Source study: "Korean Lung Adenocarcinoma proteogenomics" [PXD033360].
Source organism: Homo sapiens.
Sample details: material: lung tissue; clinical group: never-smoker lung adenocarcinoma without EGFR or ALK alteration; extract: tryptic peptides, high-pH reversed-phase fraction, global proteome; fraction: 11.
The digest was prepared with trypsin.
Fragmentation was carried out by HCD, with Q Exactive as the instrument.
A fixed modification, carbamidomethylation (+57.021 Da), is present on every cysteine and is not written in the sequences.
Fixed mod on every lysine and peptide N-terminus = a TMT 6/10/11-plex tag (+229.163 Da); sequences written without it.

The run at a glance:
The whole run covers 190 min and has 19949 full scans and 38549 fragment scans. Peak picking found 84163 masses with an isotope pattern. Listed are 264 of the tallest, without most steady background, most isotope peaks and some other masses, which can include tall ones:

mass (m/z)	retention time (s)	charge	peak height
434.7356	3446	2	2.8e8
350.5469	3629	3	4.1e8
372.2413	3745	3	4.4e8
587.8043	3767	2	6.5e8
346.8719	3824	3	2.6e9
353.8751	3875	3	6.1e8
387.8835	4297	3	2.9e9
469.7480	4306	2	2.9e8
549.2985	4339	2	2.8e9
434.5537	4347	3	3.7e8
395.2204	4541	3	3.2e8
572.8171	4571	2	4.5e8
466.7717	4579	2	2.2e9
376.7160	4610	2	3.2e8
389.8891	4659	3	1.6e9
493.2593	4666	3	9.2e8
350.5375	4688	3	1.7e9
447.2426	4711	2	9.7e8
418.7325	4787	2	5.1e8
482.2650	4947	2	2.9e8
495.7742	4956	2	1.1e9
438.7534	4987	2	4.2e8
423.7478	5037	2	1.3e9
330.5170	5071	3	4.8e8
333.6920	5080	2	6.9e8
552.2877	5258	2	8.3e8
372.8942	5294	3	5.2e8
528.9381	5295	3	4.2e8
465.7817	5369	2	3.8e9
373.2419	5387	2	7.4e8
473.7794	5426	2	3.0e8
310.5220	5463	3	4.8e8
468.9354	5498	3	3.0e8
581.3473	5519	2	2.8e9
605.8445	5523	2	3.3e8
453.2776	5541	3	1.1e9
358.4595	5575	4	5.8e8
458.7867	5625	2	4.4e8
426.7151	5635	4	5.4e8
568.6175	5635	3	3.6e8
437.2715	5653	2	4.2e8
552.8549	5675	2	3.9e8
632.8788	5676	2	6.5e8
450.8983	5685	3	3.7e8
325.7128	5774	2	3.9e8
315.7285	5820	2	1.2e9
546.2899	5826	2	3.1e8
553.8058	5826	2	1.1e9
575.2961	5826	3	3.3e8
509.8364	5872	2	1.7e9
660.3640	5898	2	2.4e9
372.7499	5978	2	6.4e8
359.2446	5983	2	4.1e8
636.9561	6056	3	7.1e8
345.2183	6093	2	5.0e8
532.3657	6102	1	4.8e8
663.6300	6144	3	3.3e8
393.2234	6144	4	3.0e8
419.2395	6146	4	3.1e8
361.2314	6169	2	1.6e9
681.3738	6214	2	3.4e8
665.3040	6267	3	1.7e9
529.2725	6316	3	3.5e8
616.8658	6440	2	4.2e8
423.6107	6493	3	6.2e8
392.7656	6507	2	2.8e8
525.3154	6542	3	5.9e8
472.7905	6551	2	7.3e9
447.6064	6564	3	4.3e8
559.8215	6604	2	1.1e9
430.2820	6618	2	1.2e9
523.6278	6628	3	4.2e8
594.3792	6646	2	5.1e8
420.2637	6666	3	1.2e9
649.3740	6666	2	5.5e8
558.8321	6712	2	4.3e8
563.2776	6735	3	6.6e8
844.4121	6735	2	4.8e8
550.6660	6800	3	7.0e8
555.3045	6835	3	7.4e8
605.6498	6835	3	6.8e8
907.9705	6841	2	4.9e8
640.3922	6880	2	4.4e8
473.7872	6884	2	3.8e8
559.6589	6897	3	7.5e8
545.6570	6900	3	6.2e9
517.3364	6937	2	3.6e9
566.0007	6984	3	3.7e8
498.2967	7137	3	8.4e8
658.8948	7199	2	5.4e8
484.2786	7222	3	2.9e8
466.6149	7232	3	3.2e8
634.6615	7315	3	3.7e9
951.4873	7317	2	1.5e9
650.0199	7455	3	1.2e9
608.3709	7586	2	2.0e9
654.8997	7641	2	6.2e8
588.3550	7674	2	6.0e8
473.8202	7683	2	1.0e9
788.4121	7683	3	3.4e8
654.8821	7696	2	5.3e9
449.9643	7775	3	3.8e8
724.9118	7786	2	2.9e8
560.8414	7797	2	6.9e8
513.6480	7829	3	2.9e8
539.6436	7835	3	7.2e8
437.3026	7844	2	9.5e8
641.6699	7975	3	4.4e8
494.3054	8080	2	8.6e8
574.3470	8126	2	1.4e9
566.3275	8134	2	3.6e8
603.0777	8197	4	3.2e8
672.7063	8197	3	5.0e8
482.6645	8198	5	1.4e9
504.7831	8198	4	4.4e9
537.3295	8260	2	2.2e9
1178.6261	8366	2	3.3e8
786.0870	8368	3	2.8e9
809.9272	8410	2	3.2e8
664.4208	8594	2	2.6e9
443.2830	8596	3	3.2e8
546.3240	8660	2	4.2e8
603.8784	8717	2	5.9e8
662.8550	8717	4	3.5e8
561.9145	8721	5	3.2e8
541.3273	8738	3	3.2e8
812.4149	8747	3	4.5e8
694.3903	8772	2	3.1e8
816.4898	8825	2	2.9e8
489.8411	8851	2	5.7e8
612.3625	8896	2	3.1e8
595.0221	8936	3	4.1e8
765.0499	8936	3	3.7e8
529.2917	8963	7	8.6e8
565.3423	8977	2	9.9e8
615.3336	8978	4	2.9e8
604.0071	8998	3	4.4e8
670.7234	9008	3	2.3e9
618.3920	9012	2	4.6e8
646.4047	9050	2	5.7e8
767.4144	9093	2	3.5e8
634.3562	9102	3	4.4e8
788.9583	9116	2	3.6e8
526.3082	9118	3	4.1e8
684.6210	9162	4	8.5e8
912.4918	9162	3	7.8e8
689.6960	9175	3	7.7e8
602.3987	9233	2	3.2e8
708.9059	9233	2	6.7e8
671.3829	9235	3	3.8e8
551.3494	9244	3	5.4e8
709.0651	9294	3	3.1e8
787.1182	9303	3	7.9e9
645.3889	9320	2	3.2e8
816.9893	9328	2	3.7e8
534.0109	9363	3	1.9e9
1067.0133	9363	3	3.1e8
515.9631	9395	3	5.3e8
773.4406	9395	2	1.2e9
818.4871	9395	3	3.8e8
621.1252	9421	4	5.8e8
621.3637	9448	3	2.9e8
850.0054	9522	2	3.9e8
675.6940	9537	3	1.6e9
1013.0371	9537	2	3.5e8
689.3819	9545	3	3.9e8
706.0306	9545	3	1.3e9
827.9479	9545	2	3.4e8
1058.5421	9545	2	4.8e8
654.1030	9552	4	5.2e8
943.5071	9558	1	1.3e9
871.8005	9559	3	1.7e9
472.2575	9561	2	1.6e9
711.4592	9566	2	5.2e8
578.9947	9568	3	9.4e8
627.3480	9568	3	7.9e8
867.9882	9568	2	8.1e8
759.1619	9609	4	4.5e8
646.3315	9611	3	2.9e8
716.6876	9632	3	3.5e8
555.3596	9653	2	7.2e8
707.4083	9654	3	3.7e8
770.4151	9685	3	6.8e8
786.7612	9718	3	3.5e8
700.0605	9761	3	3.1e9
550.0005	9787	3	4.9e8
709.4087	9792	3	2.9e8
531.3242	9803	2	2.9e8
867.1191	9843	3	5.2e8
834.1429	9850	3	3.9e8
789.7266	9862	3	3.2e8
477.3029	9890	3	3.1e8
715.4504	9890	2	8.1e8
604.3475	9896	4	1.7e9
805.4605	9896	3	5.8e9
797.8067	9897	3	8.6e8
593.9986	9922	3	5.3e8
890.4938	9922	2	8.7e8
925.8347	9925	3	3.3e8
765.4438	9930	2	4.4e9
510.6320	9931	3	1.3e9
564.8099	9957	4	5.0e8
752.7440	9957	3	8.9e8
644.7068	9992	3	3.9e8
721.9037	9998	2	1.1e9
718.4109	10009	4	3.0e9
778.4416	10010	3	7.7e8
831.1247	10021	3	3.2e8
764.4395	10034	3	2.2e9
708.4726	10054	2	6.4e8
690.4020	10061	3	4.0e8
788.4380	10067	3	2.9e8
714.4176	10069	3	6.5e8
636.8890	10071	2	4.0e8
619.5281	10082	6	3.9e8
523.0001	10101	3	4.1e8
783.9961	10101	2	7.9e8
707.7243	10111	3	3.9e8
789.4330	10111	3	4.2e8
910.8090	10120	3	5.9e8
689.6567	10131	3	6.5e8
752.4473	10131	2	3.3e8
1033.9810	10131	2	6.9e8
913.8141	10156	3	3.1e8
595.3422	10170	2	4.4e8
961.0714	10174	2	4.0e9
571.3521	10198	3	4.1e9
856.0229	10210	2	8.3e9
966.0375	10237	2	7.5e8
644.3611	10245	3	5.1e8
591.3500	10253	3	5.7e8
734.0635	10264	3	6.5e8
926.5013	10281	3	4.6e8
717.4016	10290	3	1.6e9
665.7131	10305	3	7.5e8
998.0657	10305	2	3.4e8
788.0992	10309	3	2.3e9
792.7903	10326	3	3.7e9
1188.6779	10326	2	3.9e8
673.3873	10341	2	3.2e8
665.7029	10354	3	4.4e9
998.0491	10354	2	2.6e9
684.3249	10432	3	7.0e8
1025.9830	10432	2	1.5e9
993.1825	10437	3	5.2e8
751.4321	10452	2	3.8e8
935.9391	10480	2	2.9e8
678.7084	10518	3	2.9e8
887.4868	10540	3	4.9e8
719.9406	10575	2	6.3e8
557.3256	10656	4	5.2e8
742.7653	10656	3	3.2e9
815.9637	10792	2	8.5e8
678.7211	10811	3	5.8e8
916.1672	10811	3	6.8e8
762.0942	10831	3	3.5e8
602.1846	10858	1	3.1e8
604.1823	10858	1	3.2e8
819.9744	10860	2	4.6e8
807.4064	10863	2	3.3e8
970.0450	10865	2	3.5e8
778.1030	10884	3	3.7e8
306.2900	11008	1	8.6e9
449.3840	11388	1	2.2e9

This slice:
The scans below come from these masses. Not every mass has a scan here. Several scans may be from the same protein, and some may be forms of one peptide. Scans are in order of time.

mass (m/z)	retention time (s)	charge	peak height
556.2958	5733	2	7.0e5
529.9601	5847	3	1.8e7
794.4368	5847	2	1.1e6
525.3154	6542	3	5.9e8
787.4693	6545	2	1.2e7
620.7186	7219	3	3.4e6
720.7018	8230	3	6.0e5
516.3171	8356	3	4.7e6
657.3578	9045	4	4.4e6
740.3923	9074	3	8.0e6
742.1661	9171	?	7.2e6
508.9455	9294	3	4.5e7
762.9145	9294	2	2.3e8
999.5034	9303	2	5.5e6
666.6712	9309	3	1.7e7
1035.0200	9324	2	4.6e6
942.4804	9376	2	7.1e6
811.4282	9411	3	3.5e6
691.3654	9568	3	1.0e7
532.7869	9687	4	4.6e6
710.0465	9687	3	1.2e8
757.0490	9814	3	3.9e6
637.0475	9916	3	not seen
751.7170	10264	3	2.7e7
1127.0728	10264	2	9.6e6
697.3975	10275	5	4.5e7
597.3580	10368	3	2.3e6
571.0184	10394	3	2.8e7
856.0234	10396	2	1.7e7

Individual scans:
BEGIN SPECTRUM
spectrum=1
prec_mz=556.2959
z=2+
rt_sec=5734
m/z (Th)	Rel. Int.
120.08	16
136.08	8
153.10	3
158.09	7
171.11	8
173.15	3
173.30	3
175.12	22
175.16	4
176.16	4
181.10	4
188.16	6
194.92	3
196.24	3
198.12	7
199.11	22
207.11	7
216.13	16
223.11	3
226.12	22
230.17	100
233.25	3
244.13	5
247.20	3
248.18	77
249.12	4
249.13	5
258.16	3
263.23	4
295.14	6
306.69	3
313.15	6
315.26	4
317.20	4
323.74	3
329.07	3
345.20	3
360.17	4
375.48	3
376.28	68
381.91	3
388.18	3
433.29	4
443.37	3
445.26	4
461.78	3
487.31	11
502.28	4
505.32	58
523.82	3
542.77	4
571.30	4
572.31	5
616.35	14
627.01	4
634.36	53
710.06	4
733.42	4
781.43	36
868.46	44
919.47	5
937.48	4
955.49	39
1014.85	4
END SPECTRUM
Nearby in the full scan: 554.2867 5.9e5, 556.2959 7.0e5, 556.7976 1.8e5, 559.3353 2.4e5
Candidate: unassigned

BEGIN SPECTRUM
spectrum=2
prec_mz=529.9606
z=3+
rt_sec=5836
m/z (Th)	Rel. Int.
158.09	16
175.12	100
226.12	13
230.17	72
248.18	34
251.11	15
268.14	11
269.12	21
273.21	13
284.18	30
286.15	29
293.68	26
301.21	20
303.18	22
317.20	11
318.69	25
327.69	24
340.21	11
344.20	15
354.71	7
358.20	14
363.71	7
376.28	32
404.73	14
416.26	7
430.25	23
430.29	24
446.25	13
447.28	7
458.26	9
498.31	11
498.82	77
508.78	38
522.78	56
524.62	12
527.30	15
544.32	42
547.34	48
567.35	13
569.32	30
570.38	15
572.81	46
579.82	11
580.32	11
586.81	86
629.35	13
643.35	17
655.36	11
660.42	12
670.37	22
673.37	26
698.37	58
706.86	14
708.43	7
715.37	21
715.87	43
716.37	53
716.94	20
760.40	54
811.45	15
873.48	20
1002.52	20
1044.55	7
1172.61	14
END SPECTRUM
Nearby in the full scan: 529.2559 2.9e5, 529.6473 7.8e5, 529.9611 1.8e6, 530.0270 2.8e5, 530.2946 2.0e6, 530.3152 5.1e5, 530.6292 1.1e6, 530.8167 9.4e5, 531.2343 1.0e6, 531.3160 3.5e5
Candidate: AERELSEQIQR
Match confidence: 99%
Source protein: Ezrin (EZR, P15311)
Assigned peaks: y1-NH3 (158.09), y1 (175.12), intact tag (230.17), a1 (273.21), y2-NH3 (286.15), b3++ (293.68), b1 (301.21), y2 (303.18), b4++ (358.20), y3 (416.26), b2 (430.25), b6++ (458.26), b7++ (522.78), y4-NH3 (527.30), y4 (544.32), b3-NH3 (569.32), y9++ (579.82), y9++ 13C (580.32), b8++ (586.81), b9++ (643.35), y5-H2O (655.36), y5 (673.37), b4-NH3 (698.37), y6 (760.40), b5-NH3 (811.45), y7 (873.48), y8 (1002.52), b7 (1044.55), b8 (1172.61)

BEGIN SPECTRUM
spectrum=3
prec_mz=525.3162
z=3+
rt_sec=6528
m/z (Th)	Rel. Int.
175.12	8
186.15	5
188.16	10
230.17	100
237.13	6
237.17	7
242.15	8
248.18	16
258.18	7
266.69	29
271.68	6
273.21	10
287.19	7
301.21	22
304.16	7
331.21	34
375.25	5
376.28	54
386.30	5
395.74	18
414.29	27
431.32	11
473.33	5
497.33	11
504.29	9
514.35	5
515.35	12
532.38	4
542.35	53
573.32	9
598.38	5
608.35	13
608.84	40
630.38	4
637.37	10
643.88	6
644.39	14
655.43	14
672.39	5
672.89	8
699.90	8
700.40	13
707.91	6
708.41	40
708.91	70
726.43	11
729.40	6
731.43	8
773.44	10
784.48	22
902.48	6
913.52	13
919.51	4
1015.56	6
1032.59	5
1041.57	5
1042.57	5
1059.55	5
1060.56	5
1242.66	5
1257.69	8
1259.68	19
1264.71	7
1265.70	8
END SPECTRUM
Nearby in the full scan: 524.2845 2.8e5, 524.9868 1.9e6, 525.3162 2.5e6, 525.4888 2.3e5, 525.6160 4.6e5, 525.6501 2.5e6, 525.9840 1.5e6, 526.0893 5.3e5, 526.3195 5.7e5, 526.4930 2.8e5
Candidate: ALQLEEERK
Match confidence: 99%
Source protein: Ezrin (EZR, P15311)
Assigned peaks: intact tag (230.17), internal-LQ (242.15), y2-NH3++ (258.18), y2++ (266.69), a1 (273.21), b1 (301.21), y3++ (331.21), y1 (376.28), a2 (386.30), y4++ (395.74), b2 (414.29), a3 (514.35), y2-NH3 (515.35), y2 (532.38), b3 (542.35), y8++ (637.37), y3-NH3 (644.39), b4 (655.43), y4-NH3 (773.44), b5 (784.48), y5-NH3 (902.48), b6 (913.52), y5 (919.51), y6-NH3 (1015.56), y6 (1032.59), b7 (1042.57)

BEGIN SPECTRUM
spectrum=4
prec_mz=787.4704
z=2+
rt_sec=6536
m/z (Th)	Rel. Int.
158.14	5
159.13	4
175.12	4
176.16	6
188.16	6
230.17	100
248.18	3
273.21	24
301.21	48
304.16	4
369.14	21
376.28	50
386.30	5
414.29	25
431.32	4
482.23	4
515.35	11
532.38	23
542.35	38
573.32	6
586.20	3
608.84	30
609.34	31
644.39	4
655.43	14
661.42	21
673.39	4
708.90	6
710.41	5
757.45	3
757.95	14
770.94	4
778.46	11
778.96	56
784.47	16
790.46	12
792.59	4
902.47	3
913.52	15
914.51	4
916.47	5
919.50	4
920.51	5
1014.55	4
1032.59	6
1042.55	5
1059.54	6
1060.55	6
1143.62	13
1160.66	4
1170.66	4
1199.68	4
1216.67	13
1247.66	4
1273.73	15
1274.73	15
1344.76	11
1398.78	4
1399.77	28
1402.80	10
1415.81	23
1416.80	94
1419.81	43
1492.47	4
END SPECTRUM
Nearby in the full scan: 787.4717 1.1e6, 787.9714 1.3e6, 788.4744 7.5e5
Same neutral mass as scan 3, in a different charge state and at about the same time. The peaks in common include scan 3's b3, b4, b5, b6, y1, y2, y5 and y6.
Candidate: ALQLEEERK
Match confidence: 99%
Source protein: Ezrin (EZR, P15311)
Assigned peaks: intact tag (230.17), a1 (273.21), b1 (301.21), y1 (376.28), a2 (386.30), b2 (414.29), y2-NH3 (515.35), y2 (532.38), b3 (542.35), y3-NH3 (644.39), b4 (655.43), y3 (661.42), parent-H2O++ (778.46), parent-NH3++ (778.96), b5 (784.47), y4 (790.46), y5-NH3 (902.47), b6 (913.52), y5 (919.50), y5 13C (920.51), y6 (1032.59), y7-NH3 (1143.62), y7 (1160.66), y8 (1273.73), y8 13C (1274.73)

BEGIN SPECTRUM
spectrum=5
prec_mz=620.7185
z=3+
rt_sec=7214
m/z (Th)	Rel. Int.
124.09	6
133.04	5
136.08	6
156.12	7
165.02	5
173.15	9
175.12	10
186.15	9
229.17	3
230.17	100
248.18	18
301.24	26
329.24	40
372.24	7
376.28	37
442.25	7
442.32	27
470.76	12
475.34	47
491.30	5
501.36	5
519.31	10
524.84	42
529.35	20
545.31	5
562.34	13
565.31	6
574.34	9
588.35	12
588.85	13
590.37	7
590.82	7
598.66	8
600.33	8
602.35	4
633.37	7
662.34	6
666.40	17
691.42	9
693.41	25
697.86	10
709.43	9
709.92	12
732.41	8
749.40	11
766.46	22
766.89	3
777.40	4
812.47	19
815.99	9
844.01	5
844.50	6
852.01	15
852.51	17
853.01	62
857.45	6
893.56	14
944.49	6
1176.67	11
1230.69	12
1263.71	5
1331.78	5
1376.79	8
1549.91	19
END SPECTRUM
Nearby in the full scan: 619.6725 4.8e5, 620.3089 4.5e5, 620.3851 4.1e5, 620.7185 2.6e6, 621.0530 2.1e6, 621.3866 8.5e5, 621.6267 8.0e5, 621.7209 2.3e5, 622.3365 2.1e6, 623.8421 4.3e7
Candidate: VLSPADKTN[+0.9840]VK
Match confidence: 99%
Source protein: Hemoglobin subunit alpha (HBA1, P69905) (or a close relative)
Assigned peaks: intact tag (230.17), a1 (301.24), b1 (329.24), y1 (376.28), b2 (442.32), y2 (475.34), a3 (501.36), y5++ (524.84), b3 (529.35), internal-DKT (574.34), y3 (590.37), y8++ (666.40), y4 (691.42), b9++ (693.41), y9++ (709.92), y10++ (766.46), b6 (812.47), internal-PADKTN[+0.9840] (857.45), y8 (1331.78)

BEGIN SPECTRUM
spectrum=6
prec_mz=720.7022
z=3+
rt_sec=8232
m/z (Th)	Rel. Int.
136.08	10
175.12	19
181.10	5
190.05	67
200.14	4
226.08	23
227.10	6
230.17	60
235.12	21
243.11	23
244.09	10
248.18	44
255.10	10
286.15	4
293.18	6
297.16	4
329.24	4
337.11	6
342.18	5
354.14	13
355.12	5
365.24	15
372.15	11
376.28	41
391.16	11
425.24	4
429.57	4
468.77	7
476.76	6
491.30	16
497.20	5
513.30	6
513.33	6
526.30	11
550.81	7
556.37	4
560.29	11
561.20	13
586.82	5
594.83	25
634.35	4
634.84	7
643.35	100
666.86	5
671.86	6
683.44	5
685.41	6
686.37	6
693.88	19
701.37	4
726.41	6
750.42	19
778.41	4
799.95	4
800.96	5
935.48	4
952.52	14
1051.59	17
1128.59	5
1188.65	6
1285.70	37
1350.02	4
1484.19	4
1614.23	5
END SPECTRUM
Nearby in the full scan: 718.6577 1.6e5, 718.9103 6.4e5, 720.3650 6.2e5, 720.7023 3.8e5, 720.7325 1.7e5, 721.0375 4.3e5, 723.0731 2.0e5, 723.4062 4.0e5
Candidate: no reliable match

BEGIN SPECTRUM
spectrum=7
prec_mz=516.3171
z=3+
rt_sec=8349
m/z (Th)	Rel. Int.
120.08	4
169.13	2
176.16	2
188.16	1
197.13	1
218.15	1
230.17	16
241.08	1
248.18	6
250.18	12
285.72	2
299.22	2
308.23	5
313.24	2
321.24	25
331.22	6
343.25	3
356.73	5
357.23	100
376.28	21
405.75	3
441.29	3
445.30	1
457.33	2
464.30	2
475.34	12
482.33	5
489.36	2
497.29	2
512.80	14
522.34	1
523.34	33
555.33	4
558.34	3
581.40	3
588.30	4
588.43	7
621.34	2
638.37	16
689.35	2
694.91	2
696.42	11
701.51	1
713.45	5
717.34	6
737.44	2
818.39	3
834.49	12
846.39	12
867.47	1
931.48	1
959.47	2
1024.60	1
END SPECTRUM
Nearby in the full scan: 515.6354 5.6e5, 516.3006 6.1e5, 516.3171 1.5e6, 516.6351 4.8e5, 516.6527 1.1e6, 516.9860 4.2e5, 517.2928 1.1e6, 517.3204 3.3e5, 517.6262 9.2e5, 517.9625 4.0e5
Candidate: LRVDPVN[+0.9840]FK
Match confidence: 99%
Source protein: Hemoglobin subunit alpha (HBA1, P69905) (or a close relative)
Assigned peaks: imm(F) (120.08), internal-PV-CO (169.13), internal-PV (197.13), intact tag (230.17), b2++ (250.18), b1 (343.25), b4++ (357.23), y1 (376.28), b5++ (405.75), b2-NH3 (482.33), b7++ (512.80), y2 (523.34), b3-NH3 (581.40), y3-NH3 (621.34), y3 (638.37), b4-NH3 (696.42), b4 (713.45), y4 (737.44), y5 (834.49), b7 (1024.60)

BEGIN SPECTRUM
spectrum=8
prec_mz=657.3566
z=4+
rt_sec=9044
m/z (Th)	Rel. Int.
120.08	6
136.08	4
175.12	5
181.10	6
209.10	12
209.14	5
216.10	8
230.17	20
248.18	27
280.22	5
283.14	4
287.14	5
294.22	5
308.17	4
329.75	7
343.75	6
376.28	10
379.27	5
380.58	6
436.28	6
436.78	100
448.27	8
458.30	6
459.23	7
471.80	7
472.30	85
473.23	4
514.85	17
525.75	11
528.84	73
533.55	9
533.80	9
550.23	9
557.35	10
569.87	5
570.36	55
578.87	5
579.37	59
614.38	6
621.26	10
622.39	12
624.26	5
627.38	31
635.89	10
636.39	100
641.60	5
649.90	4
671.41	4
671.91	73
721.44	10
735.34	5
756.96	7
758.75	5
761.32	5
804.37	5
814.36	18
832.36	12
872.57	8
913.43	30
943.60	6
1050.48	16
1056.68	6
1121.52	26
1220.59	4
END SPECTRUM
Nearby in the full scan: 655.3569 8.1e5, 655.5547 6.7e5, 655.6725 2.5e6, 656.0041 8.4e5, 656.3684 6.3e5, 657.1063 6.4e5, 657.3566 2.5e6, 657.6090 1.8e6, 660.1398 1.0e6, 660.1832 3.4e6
Candidate: KVADALTNAVAHVDDM[+15.9949]PNALS
Match confidence: 80%
Competing matches: KVADALTNAVAHVDDMP[+15.9949]NALS, 5%
The peaks do not settle the modification site.
Source protein: Hemoglobin subunit alpha (HBA1, P69905) (or a close relative)
Assigned peaks under the best match: internal-AH (209.10), internal-TN (216.10), intact tag (230.17), internal-PNA (283.14), internal-TNA (287.14), b1++ (294.22), internal-VAH (308.17), b2++ (343.75), b3++ (379.27), b4++ (436.78), b5++ (472.30), b6++ (528.84), b7-H2O++ (570.36), b7++ (579.37), b8-H2O++ (627.38), b8++ (636.39), b9++ (671.91), b10++ (721.44), y14++ (735.34), b11++ (756.96), y8-CH4SO (814.36), b4 (872.57), y9-CH4SO (913.43), b5 (943.60), y10-CH4SO (1050.48), b6 (1056.68), y11-CH4SO (1121.52), y12-CH4SO (1220.59)

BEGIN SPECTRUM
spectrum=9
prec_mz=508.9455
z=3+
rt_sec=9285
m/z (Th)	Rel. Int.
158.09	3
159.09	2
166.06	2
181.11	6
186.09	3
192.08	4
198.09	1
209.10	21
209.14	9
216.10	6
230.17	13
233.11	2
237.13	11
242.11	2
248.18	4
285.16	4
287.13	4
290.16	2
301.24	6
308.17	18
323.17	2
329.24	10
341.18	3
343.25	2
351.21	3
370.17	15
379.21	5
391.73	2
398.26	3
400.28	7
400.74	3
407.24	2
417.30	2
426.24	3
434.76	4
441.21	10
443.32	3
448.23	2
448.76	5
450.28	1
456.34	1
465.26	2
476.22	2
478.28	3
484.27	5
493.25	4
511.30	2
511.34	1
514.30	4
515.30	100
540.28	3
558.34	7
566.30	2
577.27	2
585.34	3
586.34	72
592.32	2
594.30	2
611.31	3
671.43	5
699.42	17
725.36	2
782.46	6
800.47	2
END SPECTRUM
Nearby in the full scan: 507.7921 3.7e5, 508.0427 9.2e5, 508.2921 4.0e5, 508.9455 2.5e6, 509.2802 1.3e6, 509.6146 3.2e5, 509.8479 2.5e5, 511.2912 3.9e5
Candidate: VADALTNAVAHVD
Match confidence: 99%
Source protein: Hemoglobin subunit alpha (HBA1, P69905) (or a close relative)
Assigned peaks: internal-NA-CO (158.09), internal-AH-CO (181.11), internal-NA (186.09), internal-TN-H2O (198.09), internal-AH (209.10), internal-HV-CO (209.14), internal-TN (216.10), intact tag (230.17), y2 (233.11), internal-HV (237.13), internal-NAV (285.16), internal-TNA (287.13), a1 (301.24), internal-VAH (308.17), b1 (329.24), y3 (370.17), internal-AVAH (379.21), b2 (400.28), internal-VAHV (407.24), y4 (441.21), b3 (515.30), y5 (540.28), a4 (558.34), b4 (586.34), y6 (611.31), a5 (671.43), b5 (699.42), y7 (725.36), b6-H2O (782.46), b6 (800.47)

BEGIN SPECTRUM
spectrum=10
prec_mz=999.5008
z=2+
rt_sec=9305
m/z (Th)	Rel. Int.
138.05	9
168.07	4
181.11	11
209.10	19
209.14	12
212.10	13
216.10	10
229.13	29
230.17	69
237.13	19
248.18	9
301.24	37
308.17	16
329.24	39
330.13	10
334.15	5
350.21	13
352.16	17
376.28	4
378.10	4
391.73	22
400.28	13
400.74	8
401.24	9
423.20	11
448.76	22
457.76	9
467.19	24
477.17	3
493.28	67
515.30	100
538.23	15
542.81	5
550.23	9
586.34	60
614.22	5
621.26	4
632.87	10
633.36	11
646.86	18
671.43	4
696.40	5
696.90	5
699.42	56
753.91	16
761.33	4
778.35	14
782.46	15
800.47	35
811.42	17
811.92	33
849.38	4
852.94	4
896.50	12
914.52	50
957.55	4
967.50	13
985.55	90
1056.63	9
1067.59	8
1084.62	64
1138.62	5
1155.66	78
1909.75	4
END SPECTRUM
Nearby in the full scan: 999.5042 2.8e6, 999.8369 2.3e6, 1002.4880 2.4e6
Compared with scan 9, this peptide measures about 473.17 Da heavier. Recurring here: scan 9's b1, b2, b3, b4, b5 and b6.
Candidate: VADALTNAVAHVDDM[+15.9949]PN
Match confidence: 90%
Source protein: Hemoglobin subunit alpha (HBA1, P69905) (or a close relative)
Assigned peaks: internal-AH-CO (181.11), internal-AH (209.10), internal-HV-CO (209.14), y2-H2O (212.10), internal-TN (216.10), intact tag (230.17), internal-HV (237.13), a1 (301.24), internal-VAH (308.17), b1 (329.24), internal-VDD (330.13), internal-HVD (352.16), internal-DDM[+15.9949] (378.10), b2 (400.28), internal-AHVD (423.20), internal-HVDD (467.19), internal-VDDM[+15.9949] (477.17), b3 (515.30), b4 (586.34), b11++ (646.86), a5 (671.43), b12++ (696.40), b12++ 13C (696.90), b5 (699.42), b13++ (753.91), b6-H2O (782.46), b6 (800.47), b14++ (811.42), b14++ 13C (811.92), b7-H2O (896.50), b7 (914.52), a8 (957.55), b8 (985.55), a9 (1056.63), b9-NH3 (1067.59), b9 (1084.62), b10-NH3 (1138.62), b10 (1155.66)

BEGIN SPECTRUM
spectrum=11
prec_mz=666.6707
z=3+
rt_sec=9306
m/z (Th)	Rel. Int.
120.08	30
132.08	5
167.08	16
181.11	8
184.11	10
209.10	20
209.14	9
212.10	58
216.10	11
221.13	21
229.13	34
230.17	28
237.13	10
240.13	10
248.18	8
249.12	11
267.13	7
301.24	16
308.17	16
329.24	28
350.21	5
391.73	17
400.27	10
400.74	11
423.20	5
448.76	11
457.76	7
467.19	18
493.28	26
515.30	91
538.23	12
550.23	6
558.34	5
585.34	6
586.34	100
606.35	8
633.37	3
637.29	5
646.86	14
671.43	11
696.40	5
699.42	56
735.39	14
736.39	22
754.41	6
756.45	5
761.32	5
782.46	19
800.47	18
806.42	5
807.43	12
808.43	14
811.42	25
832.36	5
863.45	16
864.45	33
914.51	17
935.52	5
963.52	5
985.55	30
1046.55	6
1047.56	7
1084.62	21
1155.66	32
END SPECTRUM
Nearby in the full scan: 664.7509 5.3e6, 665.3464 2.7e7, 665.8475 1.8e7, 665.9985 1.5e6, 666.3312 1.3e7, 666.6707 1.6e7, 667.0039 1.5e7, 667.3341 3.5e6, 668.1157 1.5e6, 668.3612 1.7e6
The same neutral mass as scan 10, at another charge and at about the same time. Shared peaks include scan 10's b6, b7, b8, b9, b10, b11++, b12++ and b14++.
Candidate: VADALTNAVAHVDDM[+15.9949]PN
Match confidence: 90%
Source protein: Hemoglobin subunit alpha (HBA1, P69905) (or a close relative)
Assigned peaks: internal-AH-CO (181.11), internal-AH (209.10), internal-HV-CO (209.14), y2-H2O (212.10), internal-TN (216.10), intact tag (230.17), internal-HV (237.13), a1 (301.24), internal-VAH (308.17), b1 (329.24), b2 (400.27), internal-AHVD (423.20), internal-HVDD (467.19), b3 (515.30), a4 (558.34), b4 (586.34), b11++ (646.86), a5 (671.43), b12++ (696.40), b5 (699.42), b6-H2O (782.46), b6 (800.47), b14++ (811.42), b7 (914.51), b8 (985.55), b9 (1084.62), b10 (1155.66)

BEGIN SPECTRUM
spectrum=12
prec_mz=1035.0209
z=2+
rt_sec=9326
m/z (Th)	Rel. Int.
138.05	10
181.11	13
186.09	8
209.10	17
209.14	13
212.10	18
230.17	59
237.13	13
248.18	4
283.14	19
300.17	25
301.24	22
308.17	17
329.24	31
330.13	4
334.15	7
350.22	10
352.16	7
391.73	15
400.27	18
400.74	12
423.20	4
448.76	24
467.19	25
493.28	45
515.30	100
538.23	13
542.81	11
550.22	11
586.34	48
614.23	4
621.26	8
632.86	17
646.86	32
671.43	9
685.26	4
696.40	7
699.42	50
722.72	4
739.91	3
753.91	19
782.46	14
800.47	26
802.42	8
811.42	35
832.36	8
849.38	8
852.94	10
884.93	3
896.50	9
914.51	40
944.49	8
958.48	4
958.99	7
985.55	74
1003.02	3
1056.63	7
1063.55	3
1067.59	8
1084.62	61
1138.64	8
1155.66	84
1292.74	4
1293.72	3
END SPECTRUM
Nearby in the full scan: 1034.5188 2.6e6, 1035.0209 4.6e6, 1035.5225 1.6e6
Relative to scan 11, this peptide measures about 71.04 Da heavier. Shared peaks include that scan's b6, b7, b8, b9, b10, b11++, b12++ and b14++.
Candidate: VADALTNAVAHVDDM[+15.9949]PNA
Match confidence: 90%
Source protein: Hemoglobin subunit alpha (HBA1, P69905) (or a close relative)
Assigned peaks: internal-AH-CO (181.11), y2-H2O (186.09), internal-AH (209.10), internal-HV-CO (209.14), internal-PN (212.10), intact tag (230.17), internal-HV (237.13), y3-H2O (283.14), a1 (301.24), internal-VAH (308.17), b1 (329.24), internal-VDD (330.13), internal-HVD (352.16), b2 (400.27), internal-AHVD (423.20), internal-HVDD (467.19), b3 (515.30), b4 (586.34), b11++ (646.86), a5 (671.43), b12++ (696.40), b5 (699.42), b13++ (753.91), b6-H2O (782.46), b6 (800.47), b14-H2O++ (802.42), b14++ (811.42), b7-H2O (896.50), b7 (914.51), b8 (985.55), a9 (1056.63), b9-NH3 (1067.59), b9 (1084.62), b10-NH3 (1138.64), b10 (1155.66)

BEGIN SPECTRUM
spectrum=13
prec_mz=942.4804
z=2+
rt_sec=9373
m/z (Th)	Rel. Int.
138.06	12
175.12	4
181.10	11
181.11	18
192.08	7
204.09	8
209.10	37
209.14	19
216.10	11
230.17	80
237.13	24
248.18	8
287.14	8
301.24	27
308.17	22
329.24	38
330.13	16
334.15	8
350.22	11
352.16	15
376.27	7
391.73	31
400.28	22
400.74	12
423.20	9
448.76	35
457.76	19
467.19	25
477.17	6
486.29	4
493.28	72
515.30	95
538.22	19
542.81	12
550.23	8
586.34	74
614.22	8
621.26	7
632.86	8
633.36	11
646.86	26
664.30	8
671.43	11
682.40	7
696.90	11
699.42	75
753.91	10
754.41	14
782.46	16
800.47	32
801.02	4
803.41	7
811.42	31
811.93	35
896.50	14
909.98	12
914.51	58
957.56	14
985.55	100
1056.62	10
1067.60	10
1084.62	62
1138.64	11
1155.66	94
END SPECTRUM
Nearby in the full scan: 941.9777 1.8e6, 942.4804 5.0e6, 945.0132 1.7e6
Compared with scan 10, the neutral mass is about 114.04 Da lighter. Shared peaks include that scan's b6, b7, b8, b9, b10, b11++, b13++ and b14++.
Candidate: VADALTNAVAHVDDM[+15.9949]P
Match confidence: 80%
Competing matches: VADALTNAVAHVDDMP[+15.9949], 10%
The peaks do not settle the modification site.
Source protein: Hemoglobin subunit alpha (HBA1, P69905) (or a close relative)
Assigned peaks under the best match: internal-AH-CO (181.11), internal-AH (209.10), internal-HV-CO (209.14), internal-TN (216.10), intact tag (230.17), internal-HV (237.13), internal-TNA (287.14), a1 (301.24), internal-VAH (308.17), b1 (329.24), internal-VDD (330.13), internal-HVD (352.16), b2 (400.28), internal-AHVD (423.20), internal-HVDD (467.19), internal-VDDM[+15.9949] (477.17), b3 (515.30), b4 (586.34), b11++ (646.86), a5 (671.43), b5 (699.42), b13++ (753.91), b13++ 13C (754.41), b6-H2O (782.46), b6 (800.47), b14++ (811.42), b14++ 13C (811.93), b7-H2O (896.50), b7 (914.51), a8 (957.56), b8 (985.55), a9 (1056.62), b9-NH3 (1067.60), b9 (1084.62), b10-NH3 (1138.64), b10 (1155.66)

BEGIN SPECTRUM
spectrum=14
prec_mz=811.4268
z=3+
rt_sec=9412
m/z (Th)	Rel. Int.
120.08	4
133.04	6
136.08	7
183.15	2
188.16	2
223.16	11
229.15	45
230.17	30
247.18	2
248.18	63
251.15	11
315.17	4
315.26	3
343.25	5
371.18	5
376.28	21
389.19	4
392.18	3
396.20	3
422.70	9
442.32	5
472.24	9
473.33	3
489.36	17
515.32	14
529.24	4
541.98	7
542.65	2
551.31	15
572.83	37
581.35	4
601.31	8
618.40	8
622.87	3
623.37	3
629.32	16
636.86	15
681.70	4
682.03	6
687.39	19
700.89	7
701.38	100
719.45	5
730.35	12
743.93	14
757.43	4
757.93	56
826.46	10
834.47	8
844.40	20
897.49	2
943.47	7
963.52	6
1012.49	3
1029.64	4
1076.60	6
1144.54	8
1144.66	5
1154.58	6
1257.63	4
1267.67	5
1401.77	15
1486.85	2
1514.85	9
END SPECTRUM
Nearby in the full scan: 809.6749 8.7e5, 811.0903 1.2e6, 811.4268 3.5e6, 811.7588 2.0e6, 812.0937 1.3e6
Candidate: ENQENVSNLVIEDTELK
Match confidence: 90%
Source protein: Adenylyl cyclase-associated protein 1 (CAP1, Q01518)
Assigned peaks: intact tag (230.17), y1 (376.28), y2 (489.36), b3 (601.31), y3 (618.40), y4 (719.45), b4 (730.35), y5 (834.47), b5 (844.40), b6 (943.47), y6 (963.52), b7-H2O (1012.49), y7 (1076.60), b8 (1144.54), b9 (1257.63)

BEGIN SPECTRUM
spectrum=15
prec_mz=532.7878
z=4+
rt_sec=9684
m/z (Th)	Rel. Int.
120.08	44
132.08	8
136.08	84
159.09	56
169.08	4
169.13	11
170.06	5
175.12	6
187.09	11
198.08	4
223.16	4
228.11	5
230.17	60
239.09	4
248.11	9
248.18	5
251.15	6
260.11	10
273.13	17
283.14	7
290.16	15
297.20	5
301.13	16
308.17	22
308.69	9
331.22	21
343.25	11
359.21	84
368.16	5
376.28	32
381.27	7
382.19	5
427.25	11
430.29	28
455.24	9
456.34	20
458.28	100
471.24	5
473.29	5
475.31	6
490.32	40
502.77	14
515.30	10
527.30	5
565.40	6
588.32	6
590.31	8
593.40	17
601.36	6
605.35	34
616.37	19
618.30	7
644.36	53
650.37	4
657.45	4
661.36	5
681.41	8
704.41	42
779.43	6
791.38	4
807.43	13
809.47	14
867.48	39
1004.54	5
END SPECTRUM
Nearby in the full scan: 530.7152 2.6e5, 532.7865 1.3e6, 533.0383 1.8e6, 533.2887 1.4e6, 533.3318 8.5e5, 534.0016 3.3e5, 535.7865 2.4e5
Candidate: EVWYFGLHYVDNK
Match confidence: 99%
Source protein: Ezrin (EZR, P15311)
Assigned peaks: imm(F) (120.08), imm(Y) (136.08), imm(W) (159.09), internal-LH-CO (223.16), intact tag (230.17), internal-LH (251.15), internal-HY-CO (273.13), internal-HY (301.13), internal-GLH (308.17), a1 (331.22), b1 (359.21), internal-YFG (368.16), y1 (376.28), a2 (430.29), internal-FGLH (455.24), b2 (458.28), internal-GLHY (471.24), y2-NH3 (473.29), y2 (490.32), y6++ (502.77), y3-NH3 (588.32), y3 (605.35), a3 (616.37), b3 (644.36), y9++ (661.36), y4 (704.41), a4 (779.43), b4 (807.43), y5 (867.48), y6 (1004.54)

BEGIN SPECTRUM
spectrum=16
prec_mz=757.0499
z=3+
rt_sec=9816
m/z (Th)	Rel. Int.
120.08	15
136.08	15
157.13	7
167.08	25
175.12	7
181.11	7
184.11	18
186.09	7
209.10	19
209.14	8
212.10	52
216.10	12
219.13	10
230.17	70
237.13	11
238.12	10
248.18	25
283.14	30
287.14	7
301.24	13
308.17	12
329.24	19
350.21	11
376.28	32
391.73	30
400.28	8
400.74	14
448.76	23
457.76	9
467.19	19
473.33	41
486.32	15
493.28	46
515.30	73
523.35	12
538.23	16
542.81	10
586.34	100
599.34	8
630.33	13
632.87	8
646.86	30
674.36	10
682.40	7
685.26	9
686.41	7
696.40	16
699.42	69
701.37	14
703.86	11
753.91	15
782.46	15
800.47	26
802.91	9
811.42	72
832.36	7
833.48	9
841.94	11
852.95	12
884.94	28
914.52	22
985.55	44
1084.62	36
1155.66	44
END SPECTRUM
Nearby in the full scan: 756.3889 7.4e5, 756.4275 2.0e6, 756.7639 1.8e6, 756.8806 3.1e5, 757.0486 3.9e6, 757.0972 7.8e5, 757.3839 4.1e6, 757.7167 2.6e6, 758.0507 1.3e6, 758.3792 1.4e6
Against scan 12, the neutral mass is about 200.10 Da heavier. The peaks in common include that scan's b7, b8, b9, b10, b11++, b12++, b13++ and b14++.
Candidate: VADALTNAVAHVDDM[+15.9949]PNALS
Match confidence: 98%
Source protein: Hemoglobin subunit alpha (HBA1, P69905) (or a close relative)
Assigned peaks: internal-AH-CO (181.11), internal-PN-CO (184.11), internal-NA (186.09), internal-AH (209.10), internal-HV-CO (209.14), internal-PN (212.10), internal-TN (216.10), y2 (219.13), intact tag (230.17), internal-HV (237.13), internal-PNA (283.14), internal-TNA (287.14), a1 (301.24), internal-VAH (308.17), b1 (329.24), b2 (400.28), internal-HVDD (467.19), b3 (515.30), b4 (586.34), b11++ (646.86), b12++ (696.40), b5 (699.42), b13++ (753.91), b6-H2O (782.46), b6 (800.47), b14-NH3++ (802.91), b14++ (811.42), b15++ (884.94), b7 (914.52), b8 (985.55), b9 (1084.62), b10 (1155.66)

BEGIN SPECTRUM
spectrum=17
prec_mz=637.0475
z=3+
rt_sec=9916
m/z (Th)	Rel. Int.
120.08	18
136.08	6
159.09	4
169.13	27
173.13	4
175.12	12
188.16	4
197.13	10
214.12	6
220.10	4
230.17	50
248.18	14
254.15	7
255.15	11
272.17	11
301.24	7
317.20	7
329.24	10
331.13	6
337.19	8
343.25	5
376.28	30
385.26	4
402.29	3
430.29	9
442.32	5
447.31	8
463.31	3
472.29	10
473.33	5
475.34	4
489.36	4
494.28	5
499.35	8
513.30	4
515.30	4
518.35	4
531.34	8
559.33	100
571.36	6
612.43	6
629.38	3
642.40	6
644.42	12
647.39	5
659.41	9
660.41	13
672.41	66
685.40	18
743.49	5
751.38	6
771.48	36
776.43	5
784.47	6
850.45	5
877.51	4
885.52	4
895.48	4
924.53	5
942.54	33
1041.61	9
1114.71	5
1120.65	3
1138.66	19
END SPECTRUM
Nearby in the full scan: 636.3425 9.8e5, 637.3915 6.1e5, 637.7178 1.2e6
Candidate: SLEIVPVGTVNVSLPR
Match confidence: 99%
Source protein: Oxysterol-binding protein-related protein 7 (OSBPL7, Q9BZF2)
Assigned peaks: internal-VP-CO (169.13), y1 (175.12), internal-VP (197.13), internal-VN (214.12), intact tag (230.17), internal-PVG (254.15), y2-NH3 (255.15), y2 (272.17), b1 (317.20), y3 (385.26), a2 (402.29), b2 (430.29), y4 (472.29), a3 (531.34), b3 (559.33), y5 (571.36), a4 (644.42), b4 (672.41), y6 (685.40), a5 (743.49), b5 (771.48), y7 (784.47), y8 (885.52), y9-H2O (924.53), y9 (942.54), y10 (1041.61), y11-H2O (1120.65), y11 (1138.66)

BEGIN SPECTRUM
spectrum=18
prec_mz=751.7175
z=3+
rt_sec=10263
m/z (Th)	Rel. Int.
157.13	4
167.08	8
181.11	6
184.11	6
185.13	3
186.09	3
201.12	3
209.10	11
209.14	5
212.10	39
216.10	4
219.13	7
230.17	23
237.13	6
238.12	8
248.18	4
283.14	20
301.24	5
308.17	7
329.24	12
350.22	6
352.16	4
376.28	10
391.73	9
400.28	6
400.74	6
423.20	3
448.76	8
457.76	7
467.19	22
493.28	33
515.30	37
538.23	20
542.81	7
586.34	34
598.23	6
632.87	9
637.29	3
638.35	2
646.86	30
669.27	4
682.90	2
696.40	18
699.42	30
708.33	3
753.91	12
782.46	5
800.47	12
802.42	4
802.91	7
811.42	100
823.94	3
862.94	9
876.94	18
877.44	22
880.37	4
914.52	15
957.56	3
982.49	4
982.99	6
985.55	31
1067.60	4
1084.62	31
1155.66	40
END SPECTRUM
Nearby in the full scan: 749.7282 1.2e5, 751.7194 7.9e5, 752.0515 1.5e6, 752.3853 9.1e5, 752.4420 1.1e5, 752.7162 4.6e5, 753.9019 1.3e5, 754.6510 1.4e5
Relative to scan 16, the neutral mass is about 16.00 Da lighter. Recurring here: scan 16's b8, b9, b10, b11++, b12++, b13++, b14++ and y2. Moved by the same mass, divided by the ion's charge: that scan's b15++ to 876.94.
Candidate: VADALTNAVAHVDDMPNALS
Match confidence: 99%
Source protein: Hemoglobin subunit alpha (HBA1, P69905) (or a close relative)
Assigned peaks: internal-AL-CO (157.13), internal-AH-CO (181.11), internal-PN-CO (184.11), internal-AL (185.13), internal-NA (186.09), y2-H2O (201.12), internal-AH (209.10), internal-HV-CO (209.14), internal-PN (212.10), internal-TN (216.10), y2 (219.13), intact tag (230.17), internal-HV (237.13), internal-PNA (283.14), a1 (301.24), internal-VAH (308.17), b1 (329.24), internal-HVD (352.16), b2 (400.28), internal-AHVD (423.20), internal-HVDD (467.19), b3 (515.30), b4 (586.34), b11-NH3++ (638.35), b11++ (646.86), b12++ (696.40), b5 (699.42), b13++ (753.91), b6-H2O (782.46), b6 (800.47), b14-H2O++ (802.42), b14-NH3++ (802.91), b14++ (811.42), b15++ (876.94), b15++ 13C (877.44), b7 (914.52), a8 (957.56), b17++ (982.49), b17++ 13C (982.99), b8 (985.55), b9-NH3 (1067.60), b9 (1084.62), b10 (1155.66)

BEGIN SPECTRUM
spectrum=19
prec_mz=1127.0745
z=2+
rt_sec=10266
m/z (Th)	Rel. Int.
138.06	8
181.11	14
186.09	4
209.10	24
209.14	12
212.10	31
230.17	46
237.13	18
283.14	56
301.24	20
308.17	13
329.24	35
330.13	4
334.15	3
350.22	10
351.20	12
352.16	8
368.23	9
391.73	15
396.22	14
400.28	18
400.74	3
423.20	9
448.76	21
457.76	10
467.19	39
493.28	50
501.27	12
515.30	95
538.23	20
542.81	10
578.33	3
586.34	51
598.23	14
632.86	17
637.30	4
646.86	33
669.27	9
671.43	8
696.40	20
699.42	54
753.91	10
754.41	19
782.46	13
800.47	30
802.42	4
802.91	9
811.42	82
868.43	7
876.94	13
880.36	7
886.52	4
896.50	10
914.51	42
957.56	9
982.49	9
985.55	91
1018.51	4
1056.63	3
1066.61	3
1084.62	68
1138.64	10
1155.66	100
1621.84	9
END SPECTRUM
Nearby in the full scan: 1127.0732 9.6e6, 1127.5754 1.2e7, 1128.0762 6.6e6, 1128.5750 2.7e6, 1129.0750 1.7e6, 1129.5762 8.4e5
The same neutral mass as scan 18, at another charge and at about the same time. Shared peaks include that scan's b9, b10, b11++, b12++, b13++, b14++, b15++ and b17++.
Candidate: VADALTNAVAHVDDMPNALS
Match confidence: 99%
Source protein: Hemoglobin subunit alpha (HBA1, P69905) (or a close relative)
Assigned peaks: internal-AH-CO (181.11), internal-NA (186.09), internal-AH (209.10), internal-HV-CO (209.14), internal-PN (212.10), intact tag (230.17), internal-HV (237.13), internal-PNA (283.14), a1 (301.24), internal-VAH (308.17), b1 (329.24), internal-VDD (330.13), internal-HVD (352.16), internal-PNAL (396.22), b2 (400.28), internal-AHVD (423.20), internal-HVDD (467.19), y5 (501.27), b3 (515.30), b4 (586.34), b11++ (646.86), a5 (671.43), b12++ (696.40), b5 (699.42), b13++ (753.91), b6-H2O (782.46), b6 (800.47), b14-H2O++ (802.42), b14-NH3++ (802.91), b14++ (811.42), b15-NH3++ (868.43), b15++ (876.94), a7 (886.52), b7-H2O (896.50), b7 (914.51), a8 (957.56), b17++ (982.49), b8 (985.55), a9 (1056.63), b9-H2O (1066.61), b9 (1084.62), b10-NH3 (1138.64), b10 (1155.66), b14 (1621.84)

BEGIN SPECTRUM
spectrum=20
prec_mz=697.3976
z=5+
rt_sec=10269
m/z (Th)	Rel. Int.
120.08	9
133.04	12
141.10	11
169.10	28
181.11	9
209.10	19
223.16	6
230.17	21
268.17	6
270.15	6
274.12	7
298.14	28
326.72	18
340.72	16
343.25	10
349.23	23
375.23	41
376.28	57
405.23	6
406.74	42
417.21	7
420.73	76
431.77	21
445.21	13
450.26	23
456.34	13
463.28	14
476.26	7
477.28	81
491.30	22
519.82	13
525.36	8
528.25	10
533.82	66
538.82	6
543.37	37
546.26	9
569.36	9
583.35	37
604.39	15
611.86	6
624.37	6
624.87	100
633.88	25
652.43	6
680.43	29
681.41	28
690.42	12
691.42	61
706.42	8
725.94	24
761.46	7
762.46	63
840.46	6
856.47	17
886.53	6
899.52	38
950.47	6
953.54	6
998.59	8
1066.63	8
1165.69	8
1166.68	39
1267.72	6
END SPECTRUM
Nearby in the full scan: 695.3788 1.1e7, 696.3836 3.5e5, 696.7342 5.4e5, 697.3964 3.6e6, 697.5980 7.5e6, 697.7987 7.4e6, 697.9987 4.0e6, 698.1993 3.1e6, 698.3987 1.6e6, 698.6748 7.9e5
Candidate: LLSHCLLVTLAAHLPAEFTPAVHASLDK
Match confidence: 99%
Source protein: Hemoglobin subunit alpha (HBA1, P69905) (or a close relative)
Assigned peaks: imm(F) (120.08), imm(C(cam)) (133.04), internal-PA-CO (141.10), internal-PA (169.10), internal-AH-CO (181.11), internal-AH (209.10), intact tag (230.17), internal-PAV (268.17), internal-TPA (270.15), internal-CL (274.12), internal-PAE (298.14), b4++ (340.72), b1 (343.25), y1 (376.28), internal-PAVH (405.23), internal-FTPA (417.21), b5++ (420.73), internal-PAEF (445.21), y6++ (450.26), b2 (456.34), internal-PAVHA (476.26), b6++ (477.28), y2 (491.30), b3-H2O (525.36), b7++ (533.82), b3 (543.37), internal-PAEFT (546.26), b8++ (583.35), y3 (604.39), b9-H2O++ (624.87), b9++ (633.88), a4 (652.43), b4 (680.43), b10-H2O++ (681.41), b10++ (690.42), y4 (691.42), b11++ (725.94), b12++ (761.46), y5 (762.46), b5 (840.46), y14++ (856.47), b14++ (886.53), y6 (899.52), b6 (953.54), y7 (998.59), b7 (1066.63), b8 (1165.69), y9 (1166.68), y10 (1267.72)

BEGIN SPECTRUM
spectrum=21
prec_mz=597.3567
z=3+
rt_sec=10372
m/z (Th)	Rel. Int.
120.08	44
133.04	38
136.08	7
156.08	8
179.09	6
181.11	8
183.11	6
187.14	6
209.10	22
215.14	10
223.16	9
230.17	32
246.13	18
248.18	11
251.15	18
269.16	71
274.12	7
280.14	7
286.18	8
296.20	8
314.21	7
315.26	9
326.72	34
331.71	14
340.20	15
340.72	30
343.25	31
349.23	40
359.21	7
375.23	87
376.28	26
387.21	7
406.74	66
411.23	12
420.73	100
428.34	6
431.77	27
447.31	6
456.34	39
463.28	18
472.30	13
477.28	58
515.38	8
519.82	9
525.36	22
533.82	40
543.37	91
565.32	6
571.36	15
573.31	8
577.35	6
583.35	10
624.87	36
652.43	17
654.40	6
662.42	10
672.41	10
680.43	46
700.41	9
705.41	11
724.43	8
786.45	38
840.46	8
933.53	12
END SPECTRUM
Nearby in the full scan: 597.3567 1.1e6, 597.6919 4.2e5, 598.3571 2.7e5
Against scan 20, this peptide measures about 1692.90 Da lighter. Recurring here: scan 20's b3, b4, b4++, b5, b5++, b6++, b7++ and b8++.
Candidate: LLSHCLLVTLAAHL
Match confidence: 99%
Source protein: Hemoglobin subunit alpha (HBA1, P69905) (or a close relative)
Assigned peaks: imm(C(cam)) (133.04), internal-AH-CO (181.11), internal-TL-CO (187.14), internal-AH (209.10), internal-TL (215.14), intact tag (230.17), internal-CL-CO (246.13), y2-H2O (251.15), y2 (269.16), internal-CL (274.12), internal-AAH (280.14), internal-TLA (286.18), internal-LVT-H2O (296.20), internal-LVT (314.21), a1 (315.26), b4-H2O++ (331.71), y3 (340.20), b4++ (340.72), b1 (343.25), internal-CLL (387.21), y4 (411.23), b5++ (420.73), a2 (428.34), b2 (456.34), b6++ (477.28), a3 (515.38), b3-H2O (525.36), b7++ (533.82), b3 (543.37), b8++ (583.35), b9-H2O++ (624.87), a4 (652.43), b4-H2O (662.42), b4 (680.43), y7 (724.43), b5 (840.46)

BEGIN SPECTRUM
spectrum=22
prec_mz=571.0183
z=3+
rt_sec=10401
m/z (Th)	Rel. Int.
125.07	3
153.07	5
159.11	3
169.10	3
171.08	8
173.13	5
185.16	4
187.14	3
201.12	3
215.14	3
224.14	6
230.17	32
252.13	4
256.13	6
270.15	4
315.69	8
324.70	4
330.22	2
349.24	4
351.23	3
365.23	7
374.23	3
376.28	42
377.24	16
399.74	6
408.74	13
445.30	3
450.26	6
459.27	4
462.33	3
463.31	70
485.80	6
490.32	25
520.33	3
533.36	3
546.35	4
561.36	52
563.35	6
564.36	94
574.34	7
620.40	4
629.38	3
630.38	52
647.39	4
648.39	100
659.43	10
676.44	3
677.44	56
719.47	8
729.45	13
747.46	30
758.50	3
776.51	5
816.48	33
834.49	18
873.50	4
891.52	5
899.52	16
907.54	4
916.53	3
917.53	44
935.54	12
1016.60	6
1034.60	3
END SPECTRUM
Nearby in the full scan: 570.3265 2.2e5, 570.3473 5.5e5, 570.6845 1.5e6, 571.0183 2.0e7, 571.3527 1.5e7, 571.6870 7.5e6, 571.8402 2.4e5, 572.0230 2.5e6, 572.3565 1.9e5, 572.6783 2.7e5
Candidate: FLASVSTVLTSK
Match confidence: 99%
Source protein: Hemoglobin subunit alpha (HBA1, P69905) (or a close relative)
Assigned peaks: internal-TV-CO (173.13), internal-LT-CO (187.14), internal-TV (201.12), internal-LT (215.14), intact tag (230.17), y4-H2O++ (330.22), a1 (349.24), y1 (376.28), b1 (377.24), y2-H2O (445.30), a2 (462.33), y2 (463.31), b2 (490.32), a3 (533.36), y3-H2O (546.35), b3 (561.36), y3 (564.36), a4 (620.40), b4-H2O (630.38), b4 (648.39), y4-H2O (659.43), y4 (677.44), a5 (719.47), b5-H2O (729.45), b5 (747.46), y5-H2O (758.50), y5 (776.51), b6-H2O (816.48), b6 (834.49), a7 (907.54), b7-H2O (917.53), b7 (935.54), b8-H2O (1016.60), b8 (1034.60)

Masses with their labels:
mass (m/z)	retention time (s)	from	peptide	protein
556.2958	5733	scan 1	unknown	-
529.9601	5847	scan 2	AERELSEQIQR	EZR
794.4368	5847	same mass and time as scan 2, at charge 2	AERELSEQIQR	EZR
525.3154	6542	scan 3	ALQLEEERK	EZR
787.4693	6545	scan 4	ALQLEEERK	EZR
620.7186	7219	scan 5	VLSPADKTN[+0.9840]VK	HBA1 (or a close relative)
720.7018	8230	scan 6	unknown	-
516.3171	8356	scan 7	LRVDPVN[+0.9840]FK	HBA1 (or a close relative)
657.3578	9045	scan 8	KVADALTNAVAHVDDM[+15.9949]PNALS (site uncertain)	HBA1 (or a close relative)
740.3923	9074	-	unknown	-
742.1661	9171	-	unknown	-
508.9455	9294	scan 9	VADALTNAVAHVD	HBA1 (or a close relative)
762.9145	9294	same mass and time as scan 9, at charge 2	VADALTNAVAHVD	HBA1 (or a close relative)
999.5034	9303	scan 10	VADALTNAVAHVDDM[+15.9949]PN	HBA1 (or a close relative)
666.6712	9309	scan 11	VADALTNAVAHVDDM[+15.9949]PN	HBA1 (or a close relative)
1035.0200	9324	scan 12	VADALTNAVAHVDDM[+15.9949]PNA	HBA1 (or a close relative)
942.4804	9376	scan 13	VADALTNAVAHVDDM[+15.9949]P (site uncertain)	HBA1 (or a close relative)
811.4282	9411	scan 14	ENQENVSNLVIEDTELK	CAP1
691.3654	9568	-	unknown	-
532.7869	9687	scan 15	EVWYFGLHYVDNK	EZR
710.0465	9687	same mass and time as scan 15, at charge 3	EVWYFGLHYVDNK	EZR
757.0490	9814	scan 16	VADALTNAVAHVDDM[+15.9949]PNALS	HBA1 (or a close relative)
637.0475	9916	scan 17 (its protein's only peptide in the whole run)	SLEIVPVGTVNVSLPR	OSBPL7 (rests on one peptide)
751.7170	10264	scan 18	VADALTNAVAHVDDMPNALS	HBA1 (or a close relative)
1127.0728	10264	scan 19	VADALTNAVAHVDDMPNALS	HBA1 (or a close relative)
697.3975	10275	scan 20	LLSHCLLVTLAAHLPAEFTPAVHASLDK	HBA1 (or a close relative)
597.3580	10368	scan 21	LLSHCLLVTLAAHL	HBA1 (or a close relative)
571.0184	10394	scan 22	FLASVSTVLTSK	HBA1 (or a close relative)
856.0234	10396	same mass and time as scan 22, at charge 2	FLASVSTVLTSK	HBA1 (or a close relative)

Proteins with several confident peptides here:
- Scans 2, 3, 4 and 15: 3 peptides of Ezrin (EZR, P15311). These scans cover residues 41-53 and 361-380 of its 586 residues.
- Scans 5, 7, 8, 9, 10, 11, 12, 13, 16, 18, 19, 20, 21 and 22: 11 peptides of Hemoglobin subunit alpha (HBA1, P69905). These scans cover residues 2-12, 62-82 and 92-140 of its 142 residues. 1 of the peptides could also come from a close relative.